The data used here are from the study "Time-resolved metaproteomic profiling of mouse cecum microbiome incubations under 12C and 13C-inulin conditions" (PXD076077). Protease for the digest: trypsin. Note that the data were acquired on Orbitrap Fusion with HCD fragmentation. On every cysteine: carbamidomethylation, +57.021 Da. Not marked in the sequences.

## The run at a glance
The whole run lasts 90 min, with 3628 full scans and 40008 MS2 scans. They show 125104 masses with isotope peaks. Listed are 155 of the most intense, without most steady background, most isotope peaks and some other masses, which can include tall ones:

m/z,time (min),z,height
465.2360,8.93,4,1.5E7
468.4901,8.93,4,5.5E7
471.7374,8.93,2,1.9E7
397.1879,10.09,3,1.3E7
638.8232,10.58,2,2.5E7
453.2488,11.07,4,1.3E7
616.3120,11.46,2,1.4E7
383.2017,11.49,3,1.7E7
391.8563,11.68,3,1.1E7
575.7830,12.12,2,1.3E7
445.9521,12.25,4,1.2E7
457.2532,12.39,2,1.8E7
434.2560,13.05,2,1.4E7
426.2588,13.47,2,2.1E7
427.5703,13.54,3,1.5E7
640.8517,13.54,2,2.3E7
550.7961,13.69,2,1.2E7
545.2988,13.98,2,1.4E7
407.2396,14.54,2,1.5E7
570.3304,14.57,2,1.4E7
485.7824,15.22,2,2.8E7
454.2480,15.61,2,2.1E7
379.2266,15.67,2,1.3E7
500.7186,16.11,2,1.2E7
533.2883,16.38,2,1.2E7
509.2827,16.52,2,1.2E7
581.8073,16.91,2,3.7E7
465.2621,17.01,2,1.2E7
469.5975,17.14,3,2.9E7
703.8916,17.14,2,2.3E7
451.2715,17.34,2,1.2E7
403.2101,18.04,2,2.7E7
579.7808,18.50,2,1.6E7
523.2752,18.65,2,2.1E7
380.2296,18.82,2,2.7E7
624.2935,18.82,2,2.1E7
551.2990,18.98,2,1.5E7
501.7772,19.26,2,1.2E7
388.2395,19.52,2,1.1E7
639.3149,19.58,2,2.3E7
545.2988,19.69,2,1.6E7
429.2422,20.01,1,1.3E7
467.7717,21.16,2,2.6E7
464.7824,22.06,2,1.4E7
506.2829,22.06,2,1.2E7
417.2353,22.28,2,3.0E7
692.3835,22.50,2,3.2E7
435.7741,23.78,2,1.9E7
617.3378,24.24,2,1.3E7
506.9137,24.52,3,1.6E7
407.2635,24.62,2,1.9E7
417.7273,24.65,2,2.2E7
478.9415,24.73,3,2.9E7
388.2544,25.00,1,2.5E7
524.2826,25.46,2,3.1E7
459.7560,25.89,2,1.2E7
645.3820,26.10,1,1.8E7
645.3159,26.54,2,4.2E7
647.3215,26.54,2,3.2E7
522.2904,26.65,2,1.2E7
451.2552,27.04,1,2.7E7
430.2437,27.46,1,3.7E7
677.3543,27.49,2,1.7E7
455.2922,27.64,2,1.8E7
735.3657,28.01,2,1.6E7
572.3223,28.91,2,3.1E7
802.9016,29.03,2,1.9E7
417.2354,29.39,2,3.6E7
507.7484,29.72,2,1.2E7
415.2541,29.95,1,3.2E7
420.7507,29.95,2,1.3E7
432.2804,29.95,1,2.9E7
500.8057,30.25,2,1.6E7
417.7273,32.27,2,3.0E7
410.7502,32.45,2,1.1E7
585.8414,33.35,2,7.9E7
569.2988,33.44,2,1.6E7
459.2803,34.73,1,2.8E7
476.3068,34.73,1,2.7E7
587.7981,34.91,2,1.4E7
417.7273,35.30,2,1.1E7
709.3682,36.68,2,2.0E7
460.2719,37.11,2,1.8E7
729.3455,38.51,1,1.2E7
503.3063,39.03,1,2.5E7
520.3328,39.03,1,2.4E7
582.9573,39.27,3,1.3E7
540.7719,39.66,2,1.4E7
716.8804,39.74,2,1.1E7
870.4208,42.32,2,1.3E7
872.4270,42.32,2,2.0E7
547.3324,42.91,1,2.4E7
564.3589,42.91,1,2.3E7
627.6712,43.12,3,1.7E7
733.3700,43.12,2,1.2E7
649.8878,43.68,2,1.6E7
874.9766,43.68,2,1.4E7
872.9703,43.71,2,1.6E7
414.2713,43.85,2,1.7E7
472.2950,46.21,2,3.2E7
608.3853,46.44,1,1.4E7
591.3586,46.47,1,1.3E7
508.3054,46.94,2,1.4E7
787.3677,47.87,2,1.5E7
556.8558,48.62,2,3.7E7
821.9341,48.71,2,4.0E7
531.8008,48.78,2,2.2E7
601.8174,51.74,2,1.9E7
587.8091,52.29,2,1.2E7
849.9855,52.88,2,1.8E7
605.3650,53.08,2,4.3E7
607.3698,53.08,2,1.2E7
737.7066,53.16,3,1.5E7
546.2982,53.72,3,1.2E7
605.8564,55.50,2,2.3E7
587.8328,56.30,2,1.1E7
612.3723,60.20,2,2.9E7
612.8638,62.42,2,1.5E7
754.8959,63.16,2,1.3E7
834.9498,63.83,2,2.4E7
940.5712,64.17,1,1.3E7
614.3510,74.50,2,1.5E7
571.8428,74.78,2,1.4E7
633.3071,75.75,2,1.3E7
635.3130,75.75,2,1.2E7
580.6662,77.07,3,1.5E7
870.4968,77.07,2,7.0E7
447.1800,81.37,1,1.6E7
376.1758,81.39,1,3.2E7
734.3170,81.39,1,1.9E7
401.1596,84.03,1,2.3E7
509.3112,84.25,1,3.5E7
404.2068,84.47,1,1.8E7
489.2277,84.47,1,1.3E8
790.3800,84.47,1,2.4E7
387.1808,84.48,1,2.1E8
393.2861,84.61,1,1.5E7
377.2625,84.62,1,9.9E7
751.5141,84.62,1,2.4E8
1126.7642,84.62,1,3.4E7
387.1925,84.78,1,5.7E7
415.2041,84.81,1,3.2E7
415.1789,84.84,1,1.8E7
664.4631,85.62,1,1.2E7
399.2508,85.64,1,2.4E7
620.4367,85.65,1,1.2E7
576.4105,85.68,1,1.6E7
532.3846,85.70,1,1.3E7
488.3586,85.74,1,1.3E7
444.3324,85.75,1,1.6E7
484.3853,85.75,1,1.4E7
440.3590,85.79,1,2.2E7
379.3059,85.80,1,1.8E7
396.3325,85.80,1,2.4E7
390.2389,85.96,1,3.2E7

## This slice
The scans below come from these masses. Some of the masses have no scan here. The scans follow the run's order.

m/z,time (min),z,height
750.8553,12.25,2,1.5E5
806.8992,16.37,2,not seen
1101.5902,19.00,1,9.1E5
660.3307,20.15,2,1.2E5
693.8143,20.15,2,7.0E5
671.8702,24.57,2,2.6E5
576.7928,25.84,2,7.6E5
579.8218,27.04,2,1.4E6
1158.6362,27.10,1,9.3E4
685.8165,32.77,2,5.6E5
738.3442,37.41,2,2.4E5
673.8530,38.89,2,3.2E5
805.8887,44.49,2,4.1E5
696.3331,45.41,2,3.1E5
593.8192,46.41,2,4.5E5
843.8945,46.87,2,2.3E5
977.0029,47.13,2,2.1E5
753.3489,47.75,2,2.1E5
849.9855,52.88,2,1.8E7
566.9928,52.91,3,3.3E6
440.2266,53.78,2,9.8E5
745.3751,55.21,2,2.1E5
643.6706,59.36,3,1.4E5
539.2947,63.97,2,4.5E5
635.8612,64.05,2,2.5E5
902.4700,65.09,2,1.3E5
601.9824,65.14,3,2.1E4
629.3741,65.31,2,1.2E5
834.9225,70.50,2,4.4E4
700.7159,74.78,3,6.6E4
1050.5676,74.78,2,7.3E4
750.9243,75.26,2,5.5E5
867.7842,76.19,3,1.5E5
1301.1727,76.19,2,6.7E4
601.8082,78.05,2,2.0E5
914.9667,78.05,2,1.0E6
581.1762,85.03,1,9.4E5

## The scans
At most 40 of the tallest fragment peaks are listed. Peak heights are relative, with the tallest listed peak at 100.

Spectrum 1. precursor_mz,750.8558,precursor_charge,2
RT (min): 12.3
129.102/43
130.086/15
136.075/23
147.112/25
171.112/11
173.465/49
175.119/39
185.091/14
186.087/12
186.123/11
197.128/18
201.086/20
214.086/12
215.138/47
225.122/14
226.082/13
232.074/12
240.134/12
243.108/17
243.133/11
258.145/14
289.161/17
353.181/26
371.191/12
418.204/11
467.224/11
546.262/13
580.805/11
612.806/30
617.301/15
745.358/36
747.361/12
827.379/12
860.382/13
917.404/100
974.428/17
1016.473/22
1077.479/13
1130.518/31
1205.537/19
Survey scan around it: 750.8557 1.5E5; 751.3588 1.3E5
Top hit: EIQNVGDQAQENR, probability 99%
Labelled peaks: 175.119: y1 +R | 289.161: y2 +N | 418.204: y3 +E | 546.262: y4 +Q | 617.301: y5 +A | 745.358: y6 +Q | 860.382: y7 +D | 917.404: y8 +G | 1016.473: y9 +V | 1130.518: y10 +N | 243.133: b2 +EI | 371.191: b3 +Q | 225.122: b2-H2O | 353.181: b3-H2O | 467.224: b4-H2O | 215.138: a2 | 243.108: int QN

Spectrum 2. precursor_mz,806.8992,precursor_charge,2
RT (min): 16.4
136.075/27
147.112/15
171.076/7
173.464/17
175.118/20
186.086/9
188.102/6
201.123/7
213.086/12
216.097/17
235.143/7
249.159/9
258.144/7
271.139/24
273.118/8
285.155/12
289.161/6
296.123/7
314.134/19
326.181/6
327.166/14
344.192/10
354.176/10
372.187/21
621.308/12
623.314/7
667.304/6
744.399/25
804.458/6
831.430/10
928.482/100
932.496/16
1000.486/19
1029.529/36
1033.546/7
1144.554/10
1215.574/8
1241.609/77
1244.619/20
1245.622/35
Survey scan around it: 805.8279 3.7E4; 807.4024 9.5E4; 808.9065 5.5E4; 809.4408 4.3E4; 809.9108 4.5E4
Top hit: VGNTPDTPSPTGTVNR, probability 99%
Labelled peaks: 175.118: y1 +R | 289.161: y2 +N | 744.399: y7 | 831.430: y8 +S | 928.482: y9 +P | 1029.529: y10 +T | 1144.554: y11 +D | 1241.609: y12 +P | 621.308: y12^2 | 271.139: b3 +VGN | 372.187: b4 +T | 354.176: b4-H2O | 667.304: b7-H2O | 344.192: a4 | 188.102: int NT-CO | 201.123: int TV | 213.086: int PD | 216.097: int NT | 258.144: int GTV | 273.118: int GNT | 296.123: int TPD-H2O | 314.134: int TPD

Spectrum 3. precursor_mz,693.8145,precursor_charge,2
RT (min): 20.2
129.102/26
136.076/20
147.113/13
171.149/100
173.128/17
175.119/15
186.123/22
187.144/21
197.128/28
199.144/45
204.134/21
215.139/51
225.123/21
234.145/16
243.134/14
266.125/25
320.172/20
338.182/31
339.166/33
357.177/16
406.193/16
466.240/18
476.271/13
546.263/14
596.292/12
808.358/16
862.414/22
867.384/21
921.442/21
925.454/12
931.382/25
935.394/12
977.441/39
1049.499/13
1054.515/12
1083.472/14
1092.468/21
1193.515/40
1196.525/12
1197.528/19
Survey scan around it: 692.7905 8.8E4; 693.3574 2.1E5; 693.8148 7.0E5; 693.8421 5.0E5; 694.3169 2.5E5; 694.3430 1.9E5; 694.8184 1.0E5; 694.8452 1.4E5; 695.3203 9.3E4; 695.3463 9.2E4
Top hit: ELNVGSM(ox)AYSDGK, probability 99%
Labelled peaks: 147.113: y1 +K | 204.134: y2 +G | 406.193: y4 +SD | 931.382: y9 | 243.134: b2 +EL | 357.177: b3 +N | 129.102: y1-H2O | 186.123: y2-H2O | 867.384: y9-CH4SO | 225.123: b2-H2O | 339.166: b3-H2O | 215.139: a2 | 136.076: imm Y

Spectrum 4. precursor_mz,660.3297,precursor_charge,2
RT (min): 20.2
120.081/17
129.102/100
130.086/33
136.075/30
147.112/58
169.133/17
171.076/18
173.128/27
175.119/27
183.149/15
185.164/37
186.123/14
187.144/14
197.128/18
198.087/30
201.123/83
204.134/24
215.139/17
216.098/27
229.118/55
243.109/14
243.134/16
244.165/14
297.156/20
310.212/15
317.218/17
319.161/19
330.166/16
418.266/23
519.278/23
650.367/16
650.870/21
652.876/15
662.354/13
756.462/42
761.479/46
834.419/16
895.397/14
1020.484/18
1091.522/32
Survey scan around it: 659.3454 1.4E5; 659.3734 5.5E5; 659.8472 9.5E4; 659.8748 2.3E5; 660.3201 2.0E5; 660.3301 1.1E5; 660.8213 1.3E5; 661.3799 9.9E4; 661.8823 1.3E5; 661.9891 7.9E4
Top hit: KALVEVDGDMDK, probability 60%
Labelled peaks: 147.112: y1 +K | 129.102: y1-H2O | 130.086: y1-NH3
Likely also present: VEAGEDSITVDGK, 2+, precursor 660.32. Ions: 204.134: y2 | 229.118: b2 | 319.161: y3 | 519.278: y5 | 834.419: y8 | 1020.484: y10 | 1091.522: y11

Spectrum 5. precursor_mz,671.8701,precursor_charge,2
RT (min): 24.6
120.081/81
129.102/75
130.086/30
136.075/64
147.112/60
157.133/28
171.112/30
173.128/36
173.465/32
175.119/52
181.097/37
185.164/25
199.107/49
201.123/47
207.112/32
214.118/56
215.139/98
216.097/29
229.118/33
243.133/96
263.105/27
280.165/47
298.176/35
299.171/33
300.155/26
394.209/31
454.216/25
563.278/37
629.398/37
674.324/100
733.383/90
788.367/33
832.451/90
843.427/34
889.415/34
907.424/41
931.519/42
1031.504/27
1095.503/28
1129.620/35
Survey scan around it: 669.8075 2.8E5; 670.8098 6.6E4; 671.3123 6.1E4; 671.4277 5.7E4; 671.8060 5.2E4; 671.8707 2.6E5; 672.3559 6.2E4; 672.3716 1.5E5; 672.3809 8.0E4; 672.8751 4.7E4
Top hit: VNPTVVGITGSNGK, probability 90%
Labelled peaks: 147.112: y1 +K | 563.278: y6 | 733.383: y8 +GI | 832.451: y9 +V | 931.519: y10 +V | 1129.620: y12 +PT | 214.118: b2 +VN | 129.102: y1-H2O | 130.086: y1-NH3 | 394.209: b4-H2O | 280.165: int PTV-H2O | 298.176: int PTV

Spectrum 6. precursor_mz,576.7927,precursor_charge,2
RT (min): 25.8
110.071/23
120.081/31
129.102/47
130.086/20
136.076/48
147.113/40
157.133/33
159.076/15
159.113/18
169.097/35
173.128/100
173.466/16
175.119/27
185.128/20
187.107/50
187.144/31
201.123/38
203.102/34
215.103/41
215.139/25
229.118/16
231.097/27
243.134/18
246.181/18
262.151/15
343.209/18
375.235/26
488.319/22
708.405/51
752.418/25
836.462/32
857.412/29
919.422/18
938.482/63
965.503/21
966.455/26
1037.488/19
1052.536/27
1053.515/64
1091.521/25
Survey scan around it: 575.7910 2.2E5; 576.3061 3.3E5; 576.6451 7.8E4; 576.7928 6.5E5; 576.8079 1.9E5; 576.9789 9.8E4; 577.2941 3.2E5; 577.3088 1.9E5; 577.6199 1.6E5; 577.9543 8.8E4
Top hit: VDGEEYTIVK, probability 99%
Labelled peaks: 147.113: y1 +K | 246.181: y2 +V | 752.418: y6 | 938.482: y8 +GE | 1053.515: y9 +D | 215.103: b2 +VD | 129.102: y1-H2O | 130.086: y1-NH3 | 187.107: a2 | 136.076: imm Y

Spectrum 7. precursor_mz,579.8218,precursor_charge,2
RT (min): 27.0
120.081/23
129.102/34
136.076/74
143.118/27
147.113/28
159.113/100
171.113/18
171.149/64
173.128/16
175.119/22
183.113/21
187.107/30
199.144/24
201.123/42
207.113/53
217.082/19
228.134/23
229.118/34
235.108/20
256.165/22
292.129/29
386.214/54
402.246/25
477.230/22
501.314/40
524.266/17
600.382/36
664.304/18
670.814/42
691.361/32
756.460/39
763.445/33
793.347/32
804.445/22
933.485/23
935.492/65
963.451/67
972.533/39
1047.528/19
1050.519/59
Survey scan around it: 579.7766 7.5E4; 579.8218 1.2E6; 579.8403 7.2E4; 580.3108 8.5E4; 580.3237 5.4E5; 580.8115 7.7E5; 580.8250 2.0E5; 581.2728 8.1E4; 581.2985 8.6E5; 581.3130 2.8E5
Top hit: SVDTPLQTGIK, probability 90%
Labelled peaks: 147.113: y1 +K | 756.460: y7 | 972.533: y9 +DT | 187.107: b2 +SV | 129.102: y1-H2O | 159.113: a2

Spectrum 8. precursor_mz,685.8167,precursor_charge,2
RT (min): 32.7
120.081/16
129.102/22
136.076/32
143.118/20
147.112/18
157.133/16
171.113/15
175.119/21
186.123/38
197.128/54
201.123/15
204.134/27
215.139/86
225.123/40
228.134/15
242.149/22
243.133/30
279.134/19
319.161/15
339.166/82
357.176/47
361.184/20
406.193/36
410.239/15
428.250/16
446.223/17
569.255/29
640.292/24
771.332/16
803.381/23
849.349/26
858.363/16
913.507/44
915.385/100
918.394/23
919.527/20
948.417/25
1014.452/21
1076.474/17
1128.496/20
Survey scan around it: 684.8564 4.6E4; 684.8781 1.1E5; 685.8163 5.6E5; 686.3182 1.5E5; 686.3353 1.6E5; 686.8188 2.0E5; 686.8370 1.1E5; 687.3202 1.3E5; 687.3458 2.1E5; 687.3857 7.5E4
Relative to scan 3, the neutral mass is about 16.00 Da lighter. Recurring here: that scan's b2, b3, y1, y2 and y4. Shifted by that mass: scan 3's y9 to 915.385.
Top hit: ELNVGSMAYSDGK, probability 99%
Labelled peaks: 147.112: y1 +K | 204.134: y2 +G | 319.161: y3 +D | 406.193: y4 +S | 569.255: y5 +Y | 640.292: y6 +A | 771.332: y7 +M | 858.363: y8 +S | 915.385: y9 +G | 1014.452: y10 +V | 1128.496: y11 +N | 243.133: b2 +EL | 357.176: b3 +N | 129.102: y1-H2O | 186.123: y2-H2O | 225.123: b2-H2O | 339.166: b3-H2O | 948.417: b9-NH3 | 215.139: a2 | 228.134: int LN | 136.076: imm Y

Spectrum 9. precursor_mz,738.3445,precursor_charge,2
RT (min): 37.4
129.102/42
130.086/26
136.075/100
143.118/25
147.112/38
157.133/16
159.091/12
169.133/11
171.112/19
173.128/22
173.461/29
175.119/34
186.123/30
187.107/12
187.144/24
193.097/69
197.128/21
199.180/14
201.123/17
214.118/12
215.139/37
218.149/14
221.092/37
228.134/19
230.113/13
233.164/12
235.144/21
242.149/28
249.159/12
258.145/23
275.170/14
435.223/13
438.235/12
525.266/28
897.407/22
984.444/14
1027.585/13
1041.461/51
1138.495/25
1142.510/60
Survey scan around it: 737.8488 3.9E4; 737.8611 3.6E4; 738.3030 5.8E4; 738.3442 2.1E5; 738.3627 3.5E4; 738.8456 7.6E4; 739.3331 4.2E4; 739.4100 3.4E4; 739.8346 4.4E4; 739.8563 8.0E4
Top hit: GYITGSGWESYQK, probability 99%
Labelled peaks: 147.112: y1 +K | 275.170: y2 +Q | 438.235: y3 +Y | 525.266: y4 +S | 897.407: y7 +GWE | 984.444: y8 +S | 1041.461: y9 +G | 1142.510: y10 +T | 221.092: b2 +GY | 435.223: b4 +IT | 129.102: y1-H2O | 130.086: y1-NH3 | 258.145: y2-NH3 | 193.097: a2 | 187.144: int IT-CO | 197.128: int IT-H2O | 215.139: int IT | 136.075: imm Y | 159.091: imm W

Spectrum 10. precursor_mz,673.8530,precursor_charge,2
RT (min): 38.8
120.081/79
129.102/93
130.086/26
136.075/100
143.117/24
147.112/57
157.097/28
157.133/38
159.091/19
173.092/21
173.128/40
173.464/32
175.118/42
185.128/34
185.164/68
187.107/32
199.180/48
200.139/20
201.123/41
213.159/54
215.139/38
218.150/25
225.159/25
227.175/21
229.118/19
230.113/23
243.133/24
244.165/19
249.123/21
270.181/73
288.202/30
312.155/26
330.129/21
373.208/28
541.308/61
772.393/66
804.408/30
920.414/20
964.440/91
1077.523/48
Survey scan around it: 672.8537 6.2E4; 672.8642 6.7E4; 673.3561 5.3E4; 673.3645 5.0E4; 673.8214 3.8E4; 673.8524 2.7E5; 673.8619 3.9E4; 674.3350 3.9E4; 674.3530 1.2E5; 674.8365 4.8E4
Top hit: GVLICNTLEEAK, probability 99%
Labelled peaks: 147.112: y1 +K | 218.150: y2 +A | 804.408: y7 | 964.440: y8 +C | 1077.523: y9 +I | 157.097: b2 +GV | 270.181: b3 +L | 130.086: y1-NH3 | 200.139: y2-H2O | 201.123: y2-NH3 | 129.102: a2 | 330.129: int EEA

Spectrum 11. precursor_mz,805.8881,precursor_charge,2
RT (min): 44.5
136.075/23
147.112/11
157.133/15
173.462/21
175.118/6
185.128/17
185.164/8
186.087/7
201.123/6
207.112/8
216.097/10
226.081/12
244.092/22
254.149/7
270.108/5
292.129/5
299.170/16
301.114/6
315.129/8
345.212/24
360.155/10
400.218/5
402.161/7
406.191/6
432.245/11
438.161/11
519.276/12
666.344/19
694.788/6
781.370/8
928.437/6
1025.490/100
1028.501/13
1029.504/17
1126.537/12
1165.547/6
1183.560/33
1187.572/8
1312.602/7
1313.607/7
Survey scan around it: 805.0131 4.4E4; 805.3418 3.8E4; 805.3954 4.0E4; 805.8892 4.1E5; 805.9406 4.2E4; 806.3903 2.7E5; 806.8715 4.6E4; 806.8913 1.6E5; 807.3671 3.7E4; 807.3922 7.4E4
Top hit: IANEGTPFDFSSPTK, probability 99%
Labelled peaks: 147.112: y1 +K | 345.212: y3 +PT | 432.245: y4 +S | 519.276: y5 +S | 666.344: y6 +F | 781.370: y7 +D | 928.437: y8 +F | 1025.490: y9 +P | 1126.537: y10 +T | 1183.560: y11 +G | 1312.602: y12 +E | 185.128: b2 +IA | 299.170: b3 +N | 1165.547: y11-H2O | 157.133: a2 | 186.087: int AN | 216.097: int NE-CO | 226.081: int NE-H2O | 244.092: int NE | 301.114: int NEG | 315.129: int ANE | 360.155: int PFD | 402.161: int NEGT | 1313.607: y12 M+1

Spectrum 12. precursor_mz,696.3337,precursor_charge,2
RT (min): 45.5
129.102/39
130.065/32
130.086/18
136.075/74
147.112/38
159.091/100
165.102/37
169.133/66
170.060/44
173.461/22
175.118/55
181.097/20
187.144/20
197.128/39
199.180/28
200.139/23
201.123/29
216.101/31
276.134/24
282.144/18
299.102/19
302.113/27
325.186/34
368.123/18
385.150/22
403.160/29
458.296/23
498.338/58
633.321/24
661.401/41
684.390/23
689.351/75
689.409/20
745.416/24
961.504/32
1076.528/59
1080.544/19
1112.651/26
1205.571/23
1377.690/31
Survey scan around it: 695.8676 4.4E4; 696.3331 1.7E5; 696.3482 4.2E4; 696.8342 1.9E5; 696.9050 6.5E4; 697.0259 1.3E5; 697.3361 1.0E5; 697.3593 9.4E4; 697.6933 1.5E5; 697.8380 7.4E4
Top hit: WEDGNEYPLIR, probability 99%
Labelled peaks: 175.118: y1 +R | 498.338: y4 +PLI | 661.401: y5 +Y | 961.504: y8 +GNE | 1076.528: y9 +D | 1205.571: y10 +E | 403.160: a3 | 136.075: imm Y | 159.091: imm W

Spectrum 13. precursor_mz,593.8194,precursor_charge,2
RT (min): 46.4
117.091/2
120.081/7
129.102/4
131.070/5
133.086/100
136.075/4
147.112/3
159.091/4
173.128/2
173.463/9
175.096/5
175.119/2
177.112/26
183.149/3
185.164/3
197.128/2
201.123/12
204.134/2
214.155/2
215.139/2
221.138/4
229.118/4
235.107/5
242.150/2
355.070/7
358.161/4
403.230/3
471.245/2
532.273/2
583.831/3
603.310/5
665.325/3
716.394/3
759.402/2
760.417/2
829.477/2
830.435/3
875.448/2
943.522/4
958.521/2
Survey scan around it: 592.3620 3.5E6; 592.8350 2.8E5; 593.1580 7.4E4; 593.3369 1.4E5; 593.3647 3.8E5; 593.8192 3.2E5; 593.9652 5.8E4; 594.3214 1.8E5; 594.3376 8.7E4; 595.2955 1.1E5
Top hit: DIELLAEAQGK, probability 99%
Labelled peaks: 147.112: y1 +K | 204.134: y2 +G | 403.230: y4 +AQ | 532.273: y5 +E | 603.310: y6 +A | 716.394: y7 +L | 829.477: y8 +L | 958.521: y9 +E | 229.118: b2 +DI | 358.161: b3 +E | 471.245: b4 +L | 129.102: y1-H2O | 201.123: a2

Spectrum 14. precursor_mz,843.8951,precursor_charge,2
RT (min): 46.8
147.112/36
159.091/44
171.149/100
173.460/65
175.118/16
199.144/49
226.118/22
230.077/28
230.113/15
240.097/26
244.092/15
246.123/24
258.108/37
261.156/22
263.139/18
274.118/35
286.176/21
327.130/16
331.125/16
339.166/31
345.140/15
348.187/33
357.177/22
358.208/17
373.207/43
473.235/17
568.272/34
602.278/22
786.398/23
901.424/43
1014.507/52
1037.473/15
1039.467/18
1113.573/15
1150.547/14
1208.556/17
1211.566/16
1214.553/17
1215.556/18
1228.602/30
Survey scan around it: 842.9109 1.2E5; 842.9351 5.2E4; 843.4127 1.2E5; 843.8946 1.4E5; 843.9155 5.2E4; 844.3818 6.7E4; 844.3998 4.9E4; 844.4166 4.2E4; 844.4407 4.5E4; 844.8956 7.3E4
Top hit: DNTQDVIDAINDPEK, probability 99%
Labelled peaks: 147.112: y1 +K | 373.207: y3 +PE | 602.278: y5 +ND | 786.398: y7 +AI | 901.424: y8 +D | 1014.507: y9 +I | 1113.573: y10 +V | 1228.602: y11 +D | 230.077: b2 +DN | 331.125: b3 +T | 1211.566: y11-NH3 | 327.130: int NDP | 345.140: int TQD

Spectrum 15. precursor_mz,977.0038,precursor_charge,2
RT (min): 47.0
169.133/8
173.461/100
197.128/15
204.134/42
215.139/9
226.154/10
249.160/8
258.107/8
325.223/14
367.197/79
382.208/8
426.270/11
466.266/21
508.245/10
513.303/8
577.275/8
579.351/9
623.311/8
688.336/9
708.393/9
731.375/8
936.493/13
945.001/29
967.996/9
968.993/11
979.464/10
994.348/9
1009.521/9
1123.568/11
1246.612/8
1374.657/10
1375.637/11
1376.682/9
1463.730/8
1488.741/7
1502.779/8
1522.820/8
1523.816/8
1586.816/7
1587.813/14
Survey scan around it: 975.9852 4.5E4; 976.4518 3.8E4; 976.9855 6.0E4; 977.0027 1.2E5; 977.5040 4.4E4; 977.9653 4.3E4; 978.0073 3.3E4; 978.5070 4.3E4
Top hit: unidentified

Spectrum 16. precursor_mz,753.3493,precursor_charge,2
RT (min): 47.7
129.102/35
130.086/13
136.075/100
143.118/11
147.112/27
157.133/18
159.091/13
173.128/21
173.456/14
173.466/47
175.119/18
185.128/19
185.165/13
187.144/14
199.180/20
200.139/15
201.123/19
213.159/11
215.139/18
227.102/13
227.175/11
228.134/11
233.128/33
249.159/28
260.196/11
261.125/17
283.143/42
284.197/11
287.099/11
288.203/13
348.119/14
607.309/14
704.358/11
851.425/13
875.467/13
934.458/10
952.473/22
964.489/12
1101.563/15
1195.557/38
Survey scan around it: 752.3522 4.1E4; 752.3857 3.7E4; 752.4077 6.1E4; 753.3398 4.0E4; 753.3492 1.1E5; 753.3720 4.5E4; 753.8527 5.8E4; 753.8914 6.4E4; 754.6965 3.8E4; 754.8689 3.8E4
Top hit: no reliable match

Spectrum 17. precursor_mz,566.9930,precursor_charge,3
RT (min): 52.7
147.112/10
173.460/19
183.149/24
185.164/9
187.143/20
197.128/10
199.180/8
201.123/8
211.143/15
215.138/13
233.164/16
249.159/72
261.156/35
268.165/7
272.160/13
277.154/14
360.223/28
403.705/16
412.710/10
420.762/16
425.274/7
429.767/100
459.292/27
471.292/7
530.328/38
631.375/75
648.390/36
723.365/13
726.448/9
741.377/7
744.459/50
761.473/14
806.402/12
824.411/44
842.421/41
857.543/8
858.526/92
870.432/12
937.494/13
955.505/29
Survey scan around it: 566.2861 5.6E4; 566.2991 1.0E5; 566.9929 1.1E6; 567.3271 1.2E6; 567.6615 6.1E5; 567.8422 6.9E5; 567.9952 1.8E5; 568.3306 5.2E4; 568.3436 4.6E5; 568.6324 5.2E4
Top hit: VPTPTGSTTILTAVVNK, probability 99%
Labelled peaks: 147.112: y1 +K | 261.156: y2 +N | 360.223: y3 +V | 459.292: y4 +V | 530.328: y5 +A | 631.375: y6 +T | 744.459: y7 +L | 857.543: y8 +I | 197.128: b2 +VP | 741.377: b8 | 842.421: b9 +T | 955.505: b10 +I | 726.448: y7-H2O | 420.762: y8-NH3^2 | 723.365: b8-H2O | 824.411: b9-H2O | 937.494: b10-H2O | 187.143: int TI-CO | 215.138: int TI | 272.160: int TAV

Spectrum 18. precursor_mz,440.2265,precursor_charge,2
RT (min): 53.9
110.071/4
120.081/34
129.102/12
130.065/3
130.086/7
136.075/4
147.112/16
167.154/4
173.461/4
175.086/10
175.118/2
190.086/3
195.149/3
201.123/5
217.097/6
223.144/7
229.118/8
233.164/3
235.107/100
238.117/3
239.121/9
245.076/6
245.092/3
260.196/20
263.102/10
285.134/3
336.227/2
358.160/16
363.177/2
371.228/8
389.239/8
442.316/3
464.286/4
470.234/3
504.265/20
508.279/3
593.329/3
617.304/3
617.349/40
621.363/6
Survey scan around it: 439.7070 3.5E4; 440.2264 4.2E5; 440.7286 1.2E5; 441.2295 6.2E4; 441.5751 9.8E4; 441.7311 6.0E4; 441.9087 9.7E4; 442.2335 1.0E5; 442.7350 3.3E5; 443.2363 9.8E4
Top hit: DFLDELK, probability 85%
Labelled peaks: 147.112: y1 +K | 260.196: y2 +L | 389.239: y3 +E | 504.265: y4 +D | 617.349: y5 +L | 263.102: b2 +DF | 129.102: y1-H2O | 130.086: y1-NH3 | 371.228: y3-H2O | 245.092: b2-H2O | 235.107: a2 | 201.123: int LD-CO | 229.118: int LD | 245.076: int DE | 358.160: int LDE | 120.081: imm F

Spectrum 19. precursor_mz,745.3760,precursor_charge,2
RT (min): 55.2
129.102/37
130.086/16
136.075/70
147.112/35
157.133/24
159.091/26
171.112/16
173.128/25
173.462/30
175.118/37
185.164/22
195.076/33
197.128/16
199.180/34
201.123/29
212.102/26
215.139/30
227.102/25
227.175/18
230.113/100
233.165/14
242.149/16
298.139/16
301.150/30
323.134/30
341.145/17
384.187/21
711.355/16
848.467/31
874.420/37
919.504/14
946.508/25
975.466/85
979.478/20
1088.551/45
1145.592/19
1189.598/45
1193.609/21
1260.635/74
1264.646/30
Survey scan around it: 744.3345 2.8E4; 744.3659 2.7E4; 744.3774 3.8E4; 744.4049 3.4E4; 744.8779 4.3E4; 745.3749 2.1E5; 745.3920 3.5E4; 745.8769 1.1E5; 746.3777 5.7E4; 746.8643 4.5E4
Top hit: TQATITYQNFFR, probability 99%
Labelled peaks: 175.118: y1 +R | 711.355: y5 | 874.420: y6 +Y | 975.466: y7 +T | 1088.551: y8 +I | 1189.598: y9 +T | 1260.635: y10 +A | 230.113: b2 +TQ | 301.150: b3 +A | 212.102: b2-H2O | 384.187: b4-H2O | 197.128: int TI-H2O | 215.139: int TI | 136.075: imm Y

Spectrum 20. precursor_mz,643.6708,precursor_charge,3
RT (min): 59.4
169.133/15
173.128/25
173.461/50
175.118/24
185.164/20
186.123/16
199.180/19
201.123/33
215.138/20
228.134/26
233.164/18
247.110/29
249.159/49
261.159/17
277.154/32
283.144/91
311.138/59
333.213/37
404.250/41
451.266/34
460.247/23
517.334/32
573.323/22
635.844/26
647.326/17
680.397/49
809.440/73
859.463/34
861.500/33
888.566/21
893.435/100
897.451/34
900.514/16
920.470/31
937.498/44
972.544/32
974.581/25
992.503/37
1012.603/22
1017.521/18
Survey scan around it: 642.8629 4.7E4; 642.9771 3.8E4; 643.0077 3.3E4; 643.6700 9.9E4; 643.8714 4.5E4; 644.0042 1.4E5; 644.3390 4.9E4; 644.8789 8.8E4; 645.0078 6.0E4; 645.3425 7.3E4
Top hit: VTIHPTDEVQEYLASVK, probability 99%
Labelled peaks: 333.213: y3 +SVK | 404.250: y4 +A | 517.334: y5 +L | 680.397: y6 +Y | 809.440: y7 +E | 937.498: y8 +Q | 201.123: b2 +VT | 451.266: b4 +IH | 893.435: b8 | 992.503: b9 +V | 920.470: y8-NH3 | 460.247: y8-H2O^2 | 173.128: a2 | 215.138: int TI | 228.134: int VQ | 249.159: int YL-CO | 277.154: int YL

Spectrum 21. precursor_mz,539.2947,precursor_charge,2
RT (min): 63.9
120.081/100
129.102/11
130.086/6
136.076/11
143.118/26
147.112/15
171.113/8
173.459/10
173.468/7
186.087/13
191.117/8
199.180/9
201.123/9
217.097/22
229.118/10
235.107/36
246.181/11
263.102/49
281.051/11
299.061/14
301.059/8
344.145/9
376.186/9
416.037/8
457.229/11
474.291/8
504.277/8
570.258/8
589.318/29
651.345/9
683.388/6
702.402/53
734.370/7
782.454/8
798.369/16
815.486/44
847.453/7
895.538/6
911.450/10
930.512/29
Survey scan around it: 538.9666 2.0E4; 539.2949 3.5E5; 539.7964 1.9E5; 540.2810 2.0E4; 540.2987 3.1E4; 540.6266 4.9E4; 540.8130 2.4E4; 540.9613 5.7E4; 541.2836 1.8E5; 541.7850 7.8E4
Top hit: FDILDEVVK, probability 99%
Labelled peaks: 147.112: y1 +K | 246.181: y2 +V | 474.291: y4 +EV | 589.318: y5 +D | 702.402: y6 +L | 815.486: y7 +I | 930.512: y8 +D | 263.102: b2 +FD | 376.186: b3 +I | 129.102: y1-H2O | 130.086: y1-NH3 | 235.107: a2 | 201.123: int DI-CO | 229.118: int DI | 344.145: int DEV | 457.229: int DILD | 120.081: imm F

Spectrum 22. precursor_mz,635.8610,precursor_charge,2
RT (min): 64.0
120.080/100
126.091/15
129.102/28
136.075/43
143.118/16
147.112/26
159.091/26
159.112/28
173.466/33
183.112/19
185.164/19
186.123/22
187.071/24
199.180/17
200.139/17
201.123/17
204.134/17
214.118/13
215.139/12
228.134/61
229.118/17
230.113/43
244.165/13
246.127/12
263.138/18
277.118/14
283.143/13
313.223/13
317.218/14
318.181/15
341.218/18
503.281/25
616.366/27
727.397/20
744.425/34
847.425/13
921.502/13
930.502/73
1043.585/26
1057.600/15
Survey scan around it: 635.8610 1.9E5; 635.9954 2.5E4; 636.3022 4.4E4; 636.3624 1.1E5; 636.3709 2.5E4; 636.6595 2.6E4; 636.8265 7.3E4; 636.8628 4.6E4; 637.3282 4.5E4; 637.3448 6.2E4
Top hit: AGVLWQIGELGK, probability 99%
Labelled peaks: 147.112: y1 +K | 204.134: y2 +G | 317.218: y3 +L | 503.281: y5 +GE | 616.366: y6 +I | 744.425: y7 +Q | 930.502: y8 +W | 1043.585: y9 +L | 228.134: b3 +AGV | 341.218: b4 +L | 129.102: y1-H2O | 186.123: y2-H2O | 727.397: y7-NH3 | 200.139: a3 | 313.223: a4 | 159.091: imm W

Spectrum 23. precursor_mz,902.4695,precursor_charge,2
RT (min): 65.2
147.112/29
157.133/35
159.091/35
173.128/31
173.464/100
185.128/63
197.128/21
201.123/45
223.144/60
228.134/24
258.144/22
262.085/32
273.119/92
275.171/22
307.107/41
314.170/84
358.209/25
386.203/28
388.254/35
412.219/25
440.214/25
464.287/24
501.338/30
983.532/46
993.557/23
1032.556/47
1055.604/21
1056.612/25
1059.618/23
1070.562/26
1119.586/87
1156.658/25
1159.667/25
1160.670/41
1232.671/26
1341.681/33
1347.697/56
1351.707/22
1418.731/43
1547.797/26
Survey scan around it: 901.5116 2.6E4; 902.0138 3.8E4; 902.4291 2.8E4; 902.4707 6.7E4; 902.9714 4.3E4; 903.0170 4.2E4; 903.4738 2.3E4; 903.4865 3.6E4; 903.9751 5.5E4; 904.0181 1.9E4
Top hit: TGNLADLSSSDLELLQK, probability 99%
Labelled peaks: 147.112: y1 +K | 275.171: y2 +Q | 388.254: y3 +L | 501.338: y4 +L | 1032.556: y9 | 1119.586: y10 +S | 1232.671: y11 +L | 1347.697: y12 +D | 1418.731: y13 +A | 273.119: b3 +TGN | 386.203: b4 +L | 258.144: y2-NH3 | 440.214: b5-NH3 | 358.209: a4

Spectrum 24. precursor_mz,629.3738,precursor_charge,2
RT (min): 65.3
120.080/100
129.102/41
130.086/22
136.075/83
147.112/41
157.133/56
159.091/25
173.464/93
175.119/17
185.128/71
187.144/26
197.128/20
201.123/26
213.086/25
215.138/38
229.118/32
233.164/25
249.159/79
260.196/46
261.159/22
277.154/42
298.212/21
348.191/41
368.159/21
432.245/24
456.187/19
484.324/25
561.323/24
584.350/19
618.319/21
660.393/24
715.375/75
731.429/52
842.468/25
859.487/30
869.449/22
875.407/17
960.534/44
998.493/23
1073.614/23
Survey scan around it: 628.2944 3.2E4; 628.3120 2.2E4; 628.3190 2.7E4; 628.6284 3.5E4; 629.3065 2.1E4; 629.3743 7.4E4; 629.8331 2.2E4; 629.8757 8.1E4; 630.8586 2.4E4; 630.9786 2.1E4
Top hit: LALTQAVSDVLK, probability 99%
Labelled peaks: 147.112: y1 +K | 260.196: y2 +L | 561.323: y5 +SDV | 660.393: y6 +V | 731.429: y7 +A | 859.487: y8 +Q | 960.534: y9 +T | 1073.614: y10 +L | 185.128: b2 +LA | 298.212: b3 +L | 129.102: y1-H2O | 130.086: y1-NH3 | 842.468: y8-NH3 | 157.133: a2

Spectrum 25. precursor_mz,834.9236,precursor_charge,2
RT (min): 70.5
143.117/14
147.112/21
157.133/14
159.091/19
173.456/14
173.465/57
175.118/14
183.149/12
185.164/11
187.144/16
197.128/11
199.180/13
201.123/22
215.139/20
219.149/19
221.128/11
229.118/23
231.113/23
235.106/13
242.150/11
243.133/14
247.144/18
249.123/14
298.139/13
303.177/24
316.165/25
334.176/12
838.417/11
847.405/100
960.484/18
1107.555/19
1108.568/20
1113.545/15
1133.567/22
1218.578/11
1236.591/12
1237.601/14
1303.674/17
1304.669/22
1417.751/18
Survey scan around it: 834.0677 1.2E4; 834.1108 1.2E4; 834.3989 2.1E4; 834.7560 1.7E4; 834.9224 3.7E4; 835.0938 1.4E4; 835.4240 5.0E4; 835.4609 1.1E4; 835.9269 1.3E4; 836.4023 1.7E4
Top hit: VFSVEFLPGQFDQR, probability 99%
Labelled peaks: 175.118: y1 +R | 303.177: y2 +Q | 847.405: y7 | 960.484: y8 +L | 1107.555: y9 +F | 1236.591: y10 +E | 247.144: b2 +VF | 334.176: b3 +S | 1218.578: y10-H2O | 316.165: b3-H2O | 219.149: a2 | 1108.568: y9 M+1 | 1237.601: y10 M+1

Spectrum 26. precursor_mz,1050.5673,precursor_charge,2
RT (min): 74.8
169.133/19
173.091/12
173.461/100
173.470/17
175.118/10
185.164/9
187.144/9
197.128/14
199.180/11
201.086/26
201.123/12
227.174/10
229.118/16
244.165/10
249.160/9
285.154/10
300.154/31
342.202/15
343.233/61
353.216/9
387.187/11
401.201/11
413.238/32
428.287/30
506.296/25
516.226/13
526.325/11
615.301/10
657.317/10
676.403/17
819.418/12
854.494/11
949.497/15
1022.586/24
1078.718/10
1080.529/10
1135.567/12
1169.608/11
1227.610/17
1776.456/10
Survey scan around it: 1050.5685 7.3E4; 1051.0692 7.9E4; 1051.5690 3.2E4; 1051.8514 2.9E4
Top hit: LLDAIIEYM(ox)PAPTDIPAIK, probability 90%
Labelled peaks: 428.287: y4 | 854.494: y8 | 1022.586: y10 +PA | 227.174: b2 +LL | 342.202: b3 +D | 413.238: b4 +A | 526.325: b5 +I | 199.180: a2 | 300.154: int LDA

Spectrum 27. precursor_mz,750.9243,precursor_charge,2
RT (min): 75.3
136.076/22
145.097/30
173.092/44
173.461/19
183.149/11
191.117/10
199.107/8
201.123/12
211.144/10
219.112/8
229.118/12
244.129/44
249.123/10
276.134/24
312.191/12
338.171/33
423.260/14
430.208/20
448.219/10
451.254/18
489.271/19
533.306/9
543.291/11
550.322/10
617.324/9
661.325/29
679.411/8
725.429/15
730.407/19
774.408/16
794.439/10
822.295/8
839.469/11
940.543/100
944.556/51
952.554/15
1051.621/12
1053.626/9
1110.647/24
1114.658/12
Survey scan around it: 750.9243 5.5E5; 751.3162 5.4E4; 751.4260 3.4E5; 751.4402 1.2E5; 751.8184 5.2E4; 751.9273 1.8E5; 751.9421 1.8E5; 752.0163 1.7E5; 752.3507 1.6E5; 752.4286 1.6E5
Top hit: TAAFGLPILQNLDK, probability 99%
Labelled peaks: 617.324: y5 | 730.407: y6 +L | 940.543: y8 +PI | 1053.626: y9 +L | 1110.647: y10 +G | 173.092: b2 +TA | 244.129: b3 +A | 448.219: b5 +FG | 430.208: b5-H2O | 543.291: b6-H2O | 145.097: a2 | 183.149: int LP-CO | 191.117: int AF-CO | 201.123: int LD-CO | 211.144: int LP | 219.112: int AF | 229.118: int LD | 276.134: int AFG | 679.411: int PILQNL

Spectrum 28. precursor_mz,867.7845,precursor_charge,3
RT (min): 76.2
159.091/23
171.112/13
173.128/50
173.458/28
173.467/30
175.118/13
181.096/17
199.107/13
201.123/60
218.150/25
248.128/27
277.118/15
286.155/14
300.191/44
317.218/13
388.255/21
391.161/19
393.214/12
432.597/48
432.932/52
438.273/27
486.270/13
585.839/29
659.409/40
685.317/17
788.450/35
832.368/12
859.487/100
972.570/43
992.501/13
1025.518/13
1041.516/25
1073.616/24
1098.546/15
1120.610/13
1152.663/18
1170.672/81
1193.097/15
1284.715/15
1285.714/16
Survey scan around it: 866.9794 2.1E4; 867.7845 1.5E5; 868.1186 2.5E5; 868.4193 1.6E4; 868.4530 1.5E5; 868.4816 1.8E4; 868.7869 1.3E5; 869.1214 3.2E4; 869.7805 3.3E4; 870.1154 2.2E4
Top hit: TVVWNGPMGVFENPTLAEGTIAVAK, probability 99%
Labelled peaks: 218.150: y2 +AK | 317.218: y3 +V | 388.255: y4 +A | 659.409: y7 +GTI | 788.450: y8 +E | 859.487: y9 +A | 972.570: y10 +L | 1073.616: y11 +T | 1170.672: y12 +P | 585.839: y12^2 | 1284.715: y13 +N | 201.123: b2 +TV | 300.191: b3 +V | 486.270: b4 +W | 1041.516: b10 | 1152.663: y12-H2O | 173.128: a2 | 171.112: int AV | 181.096: int PT-H2O | 199.107: int PT | 277.118: int FE | 286.155: int VW | 391.161: int FEN | 159.091: imm W | 1285.714: y13 M+1

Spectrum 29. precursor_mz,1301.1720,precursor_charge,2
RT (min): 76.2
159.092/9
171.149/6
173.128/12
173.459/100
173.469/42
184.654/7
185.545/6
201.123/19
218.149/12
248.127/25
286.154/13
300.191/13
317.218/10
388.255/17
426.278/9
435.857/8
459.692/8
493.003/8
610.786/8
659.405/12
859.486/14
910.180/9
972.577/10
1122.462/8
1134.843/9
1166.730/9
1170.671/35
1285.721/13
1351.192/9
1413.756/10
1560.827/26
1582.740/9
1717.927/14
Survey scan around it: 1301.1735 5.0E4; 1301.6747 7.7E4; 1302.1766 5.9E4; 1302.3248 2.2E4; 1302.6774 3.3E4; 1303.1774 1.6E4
Same neutral mass as scan 28, at another charge and at about the same time. Shared peaks include scan 28's b3, y2, y3, y4, y7, y9, y10 and y12.
Top hit: TVVWNGPMGVFENPTLAEGTIAVAK, probability 90%
Labelled peaks: 218.149: y2 +AK | 317.218: y3 +V | 388.255: y4 +A | 659.405: y7 +GTI | 859.486: y9 +AE | 972.577: y10 +L | 1170.671: y12 +PT | 1413.756: y14 +EN | 1560.827: y15 +F | 201.123: b2 +TV | 300.191: b3 +V | 173.128: a2 | 159.092: imm W

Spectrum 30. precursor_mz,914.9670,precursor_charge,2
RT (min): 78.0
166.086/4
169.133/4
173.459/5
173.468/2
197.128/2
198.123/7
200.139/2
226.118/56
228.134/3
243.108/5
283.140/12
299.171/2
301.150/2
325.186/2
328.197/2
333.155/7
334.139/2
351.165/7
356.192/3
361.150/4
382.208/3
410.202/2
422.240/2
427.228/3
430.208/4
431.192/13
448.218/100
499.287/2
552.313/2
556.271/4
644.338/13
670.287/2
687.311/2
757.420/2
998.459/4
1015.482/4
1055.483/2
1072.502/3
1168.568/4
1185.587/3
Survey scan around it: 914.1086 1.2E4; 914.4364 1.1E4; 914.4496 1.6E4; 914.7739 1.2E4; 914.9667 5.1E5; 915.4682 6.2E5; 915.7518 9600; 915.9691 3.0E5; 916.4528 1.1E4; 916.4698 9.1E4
Top hit: GANLAEMTNLGLPVPQGF, probability 50%; alternatively GANLAEMTNIGLPVPQGF, probability 50%
Leucine and isoleucine cannot be told apart here.
Labelled peaks for the first candidate: 166.086: y1 +F | 351.165: y3 +QG | 448.218: y4 +P | 644.338: y6 +PV | 757.420: y7 +L | 243.108: b3 +GAN | 356.192: b4 +L | 427.228: b5 +A | 556.271: b6 +E | 687.311: b7 +M | 1015.482: b10 +TNL | 1072.502: b11 +G | 1185.587: b12 +L | 333.155: y3-H2O | 334.139: y3-NH3 | 430.208: y4-H2O | 431.192: y4-NH3 | 410.202: b5-NH3 | 670.287: b7-NH3 | 998.459: b10-NH3 | 1055.483: b11-NH3 | 1168.568: b12-NH3 | 328.197: a4 | 169.133: int PV-CO | 197.128: int PV | 198.123: int PQ-CO | 200.139: int NL-CO | 226.118: int PQ | 228.134: int NL | 283.140: int PQG | 299.171: int ANL | 325.186: int VPQ | 382.208: int VPQG | 422.240: int PVPQ

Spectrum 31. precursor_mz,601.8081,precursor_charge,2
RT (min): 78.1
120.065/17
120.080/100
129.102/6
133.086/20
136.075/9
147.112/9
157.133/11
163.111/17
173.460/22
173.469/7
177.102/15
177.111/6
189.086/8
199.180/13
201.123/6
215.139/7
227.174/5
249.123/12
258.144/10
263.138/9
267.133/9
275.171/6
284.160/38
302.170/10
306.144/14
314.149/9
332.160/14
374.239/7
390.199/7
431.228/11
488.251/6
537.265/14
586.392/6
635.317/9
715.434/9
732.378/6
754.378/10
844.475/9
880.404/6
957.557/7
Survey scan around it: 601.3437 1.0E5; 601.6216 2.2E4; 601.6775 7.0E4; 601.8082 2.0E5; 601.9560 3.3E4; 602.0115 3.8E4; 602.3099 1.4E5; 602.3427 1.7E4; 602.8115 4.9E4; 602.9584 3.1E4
Top hit: STIFPSFVGFT, probability 99%
Labelled peaks: 120.065: y1 +T | 267.133: y2 +F | 754.378: y7 | 189.086: b2 +ST | 302.170: b3 +I | 249.123: y2-H2O | 306.144: y3-H2O | 284.160: b3-H2O | 431.228: b4-H2O | 215.139: int TI | 314.149: int FPS-H2O | 332.160: int FPS | 488.251: int PSFVG | 635.317: int PSFVGF | 120.080: imm F

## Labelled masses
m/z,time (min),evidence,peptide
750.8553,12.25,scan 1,EIQNVGDQAQENR
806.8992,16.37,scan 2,VGNTPDTPSPTGTVNR
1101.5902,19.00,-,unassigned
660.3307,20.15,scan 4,KALVEVDGDMDK (uncertain)
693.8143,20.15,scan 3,ELNVGSM(ox)AYSDGK
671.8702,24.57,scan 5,VNPTVVGITGSNGK
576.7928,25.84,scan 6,VDGEEYTIVK
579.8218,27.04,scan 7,SVDTPLQTGIK
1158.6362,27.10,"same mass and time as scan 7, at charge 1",SVDTPLQTGIK
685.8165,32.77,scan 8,ELNVGSMAYSDGK
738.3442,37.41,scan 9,GYITGSGWESYQK
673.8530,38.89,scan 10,GVLICNTLEEAK
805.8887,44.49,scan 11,IANEGTPFDFSSPTK
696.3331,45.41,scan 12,WEDGNEYPLIR
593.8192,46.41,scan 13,DIELLAEAQGK
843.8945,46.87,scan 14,DNTQDVIDAINDPEK
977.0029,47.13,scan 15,unassigned
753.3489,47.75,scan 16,unassigned
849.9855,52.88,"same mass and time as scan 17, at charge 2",VPTPTGSTTILTAVVNK
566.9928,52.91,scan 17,VPTPTGSTTILTAVVNK
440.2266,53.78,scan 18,DFLDELK
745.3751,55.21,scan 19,TQATITYQNFFR
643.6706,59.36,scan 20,VTIHPTDEVQEYLASVK
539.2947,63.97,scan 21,FDILDEVVK
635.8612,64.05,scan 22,AGVLWQIGELGK
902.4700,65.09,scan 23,TGNLADLSSSDLELLQK
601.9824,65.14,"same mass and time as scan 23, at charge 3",TGNLADLSSSDLELLQK
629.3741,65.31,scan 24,LALTQAVSDVLK
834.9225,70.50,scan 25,VFSVEFLPGQFDQR
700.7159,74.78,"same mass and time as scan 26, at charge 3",LLDAIIEYM(ox)PAPTDIPAIK
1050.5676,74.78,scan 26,LLDAIIEYM(ox)PAPTDIPAIK
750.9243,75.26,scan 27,TAAFGLPILQNLDK
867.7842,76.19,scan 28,TVVWNGPMGVFENPTLAEGTIAVAK
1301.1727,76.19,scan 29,TVVWNGPMGVFENPTLAEGTIAVAK
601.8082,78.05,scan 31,STIFPSFVGFT
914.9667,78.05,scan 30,GANLAEMTNLGLPVPQGF (I or L uncertain)
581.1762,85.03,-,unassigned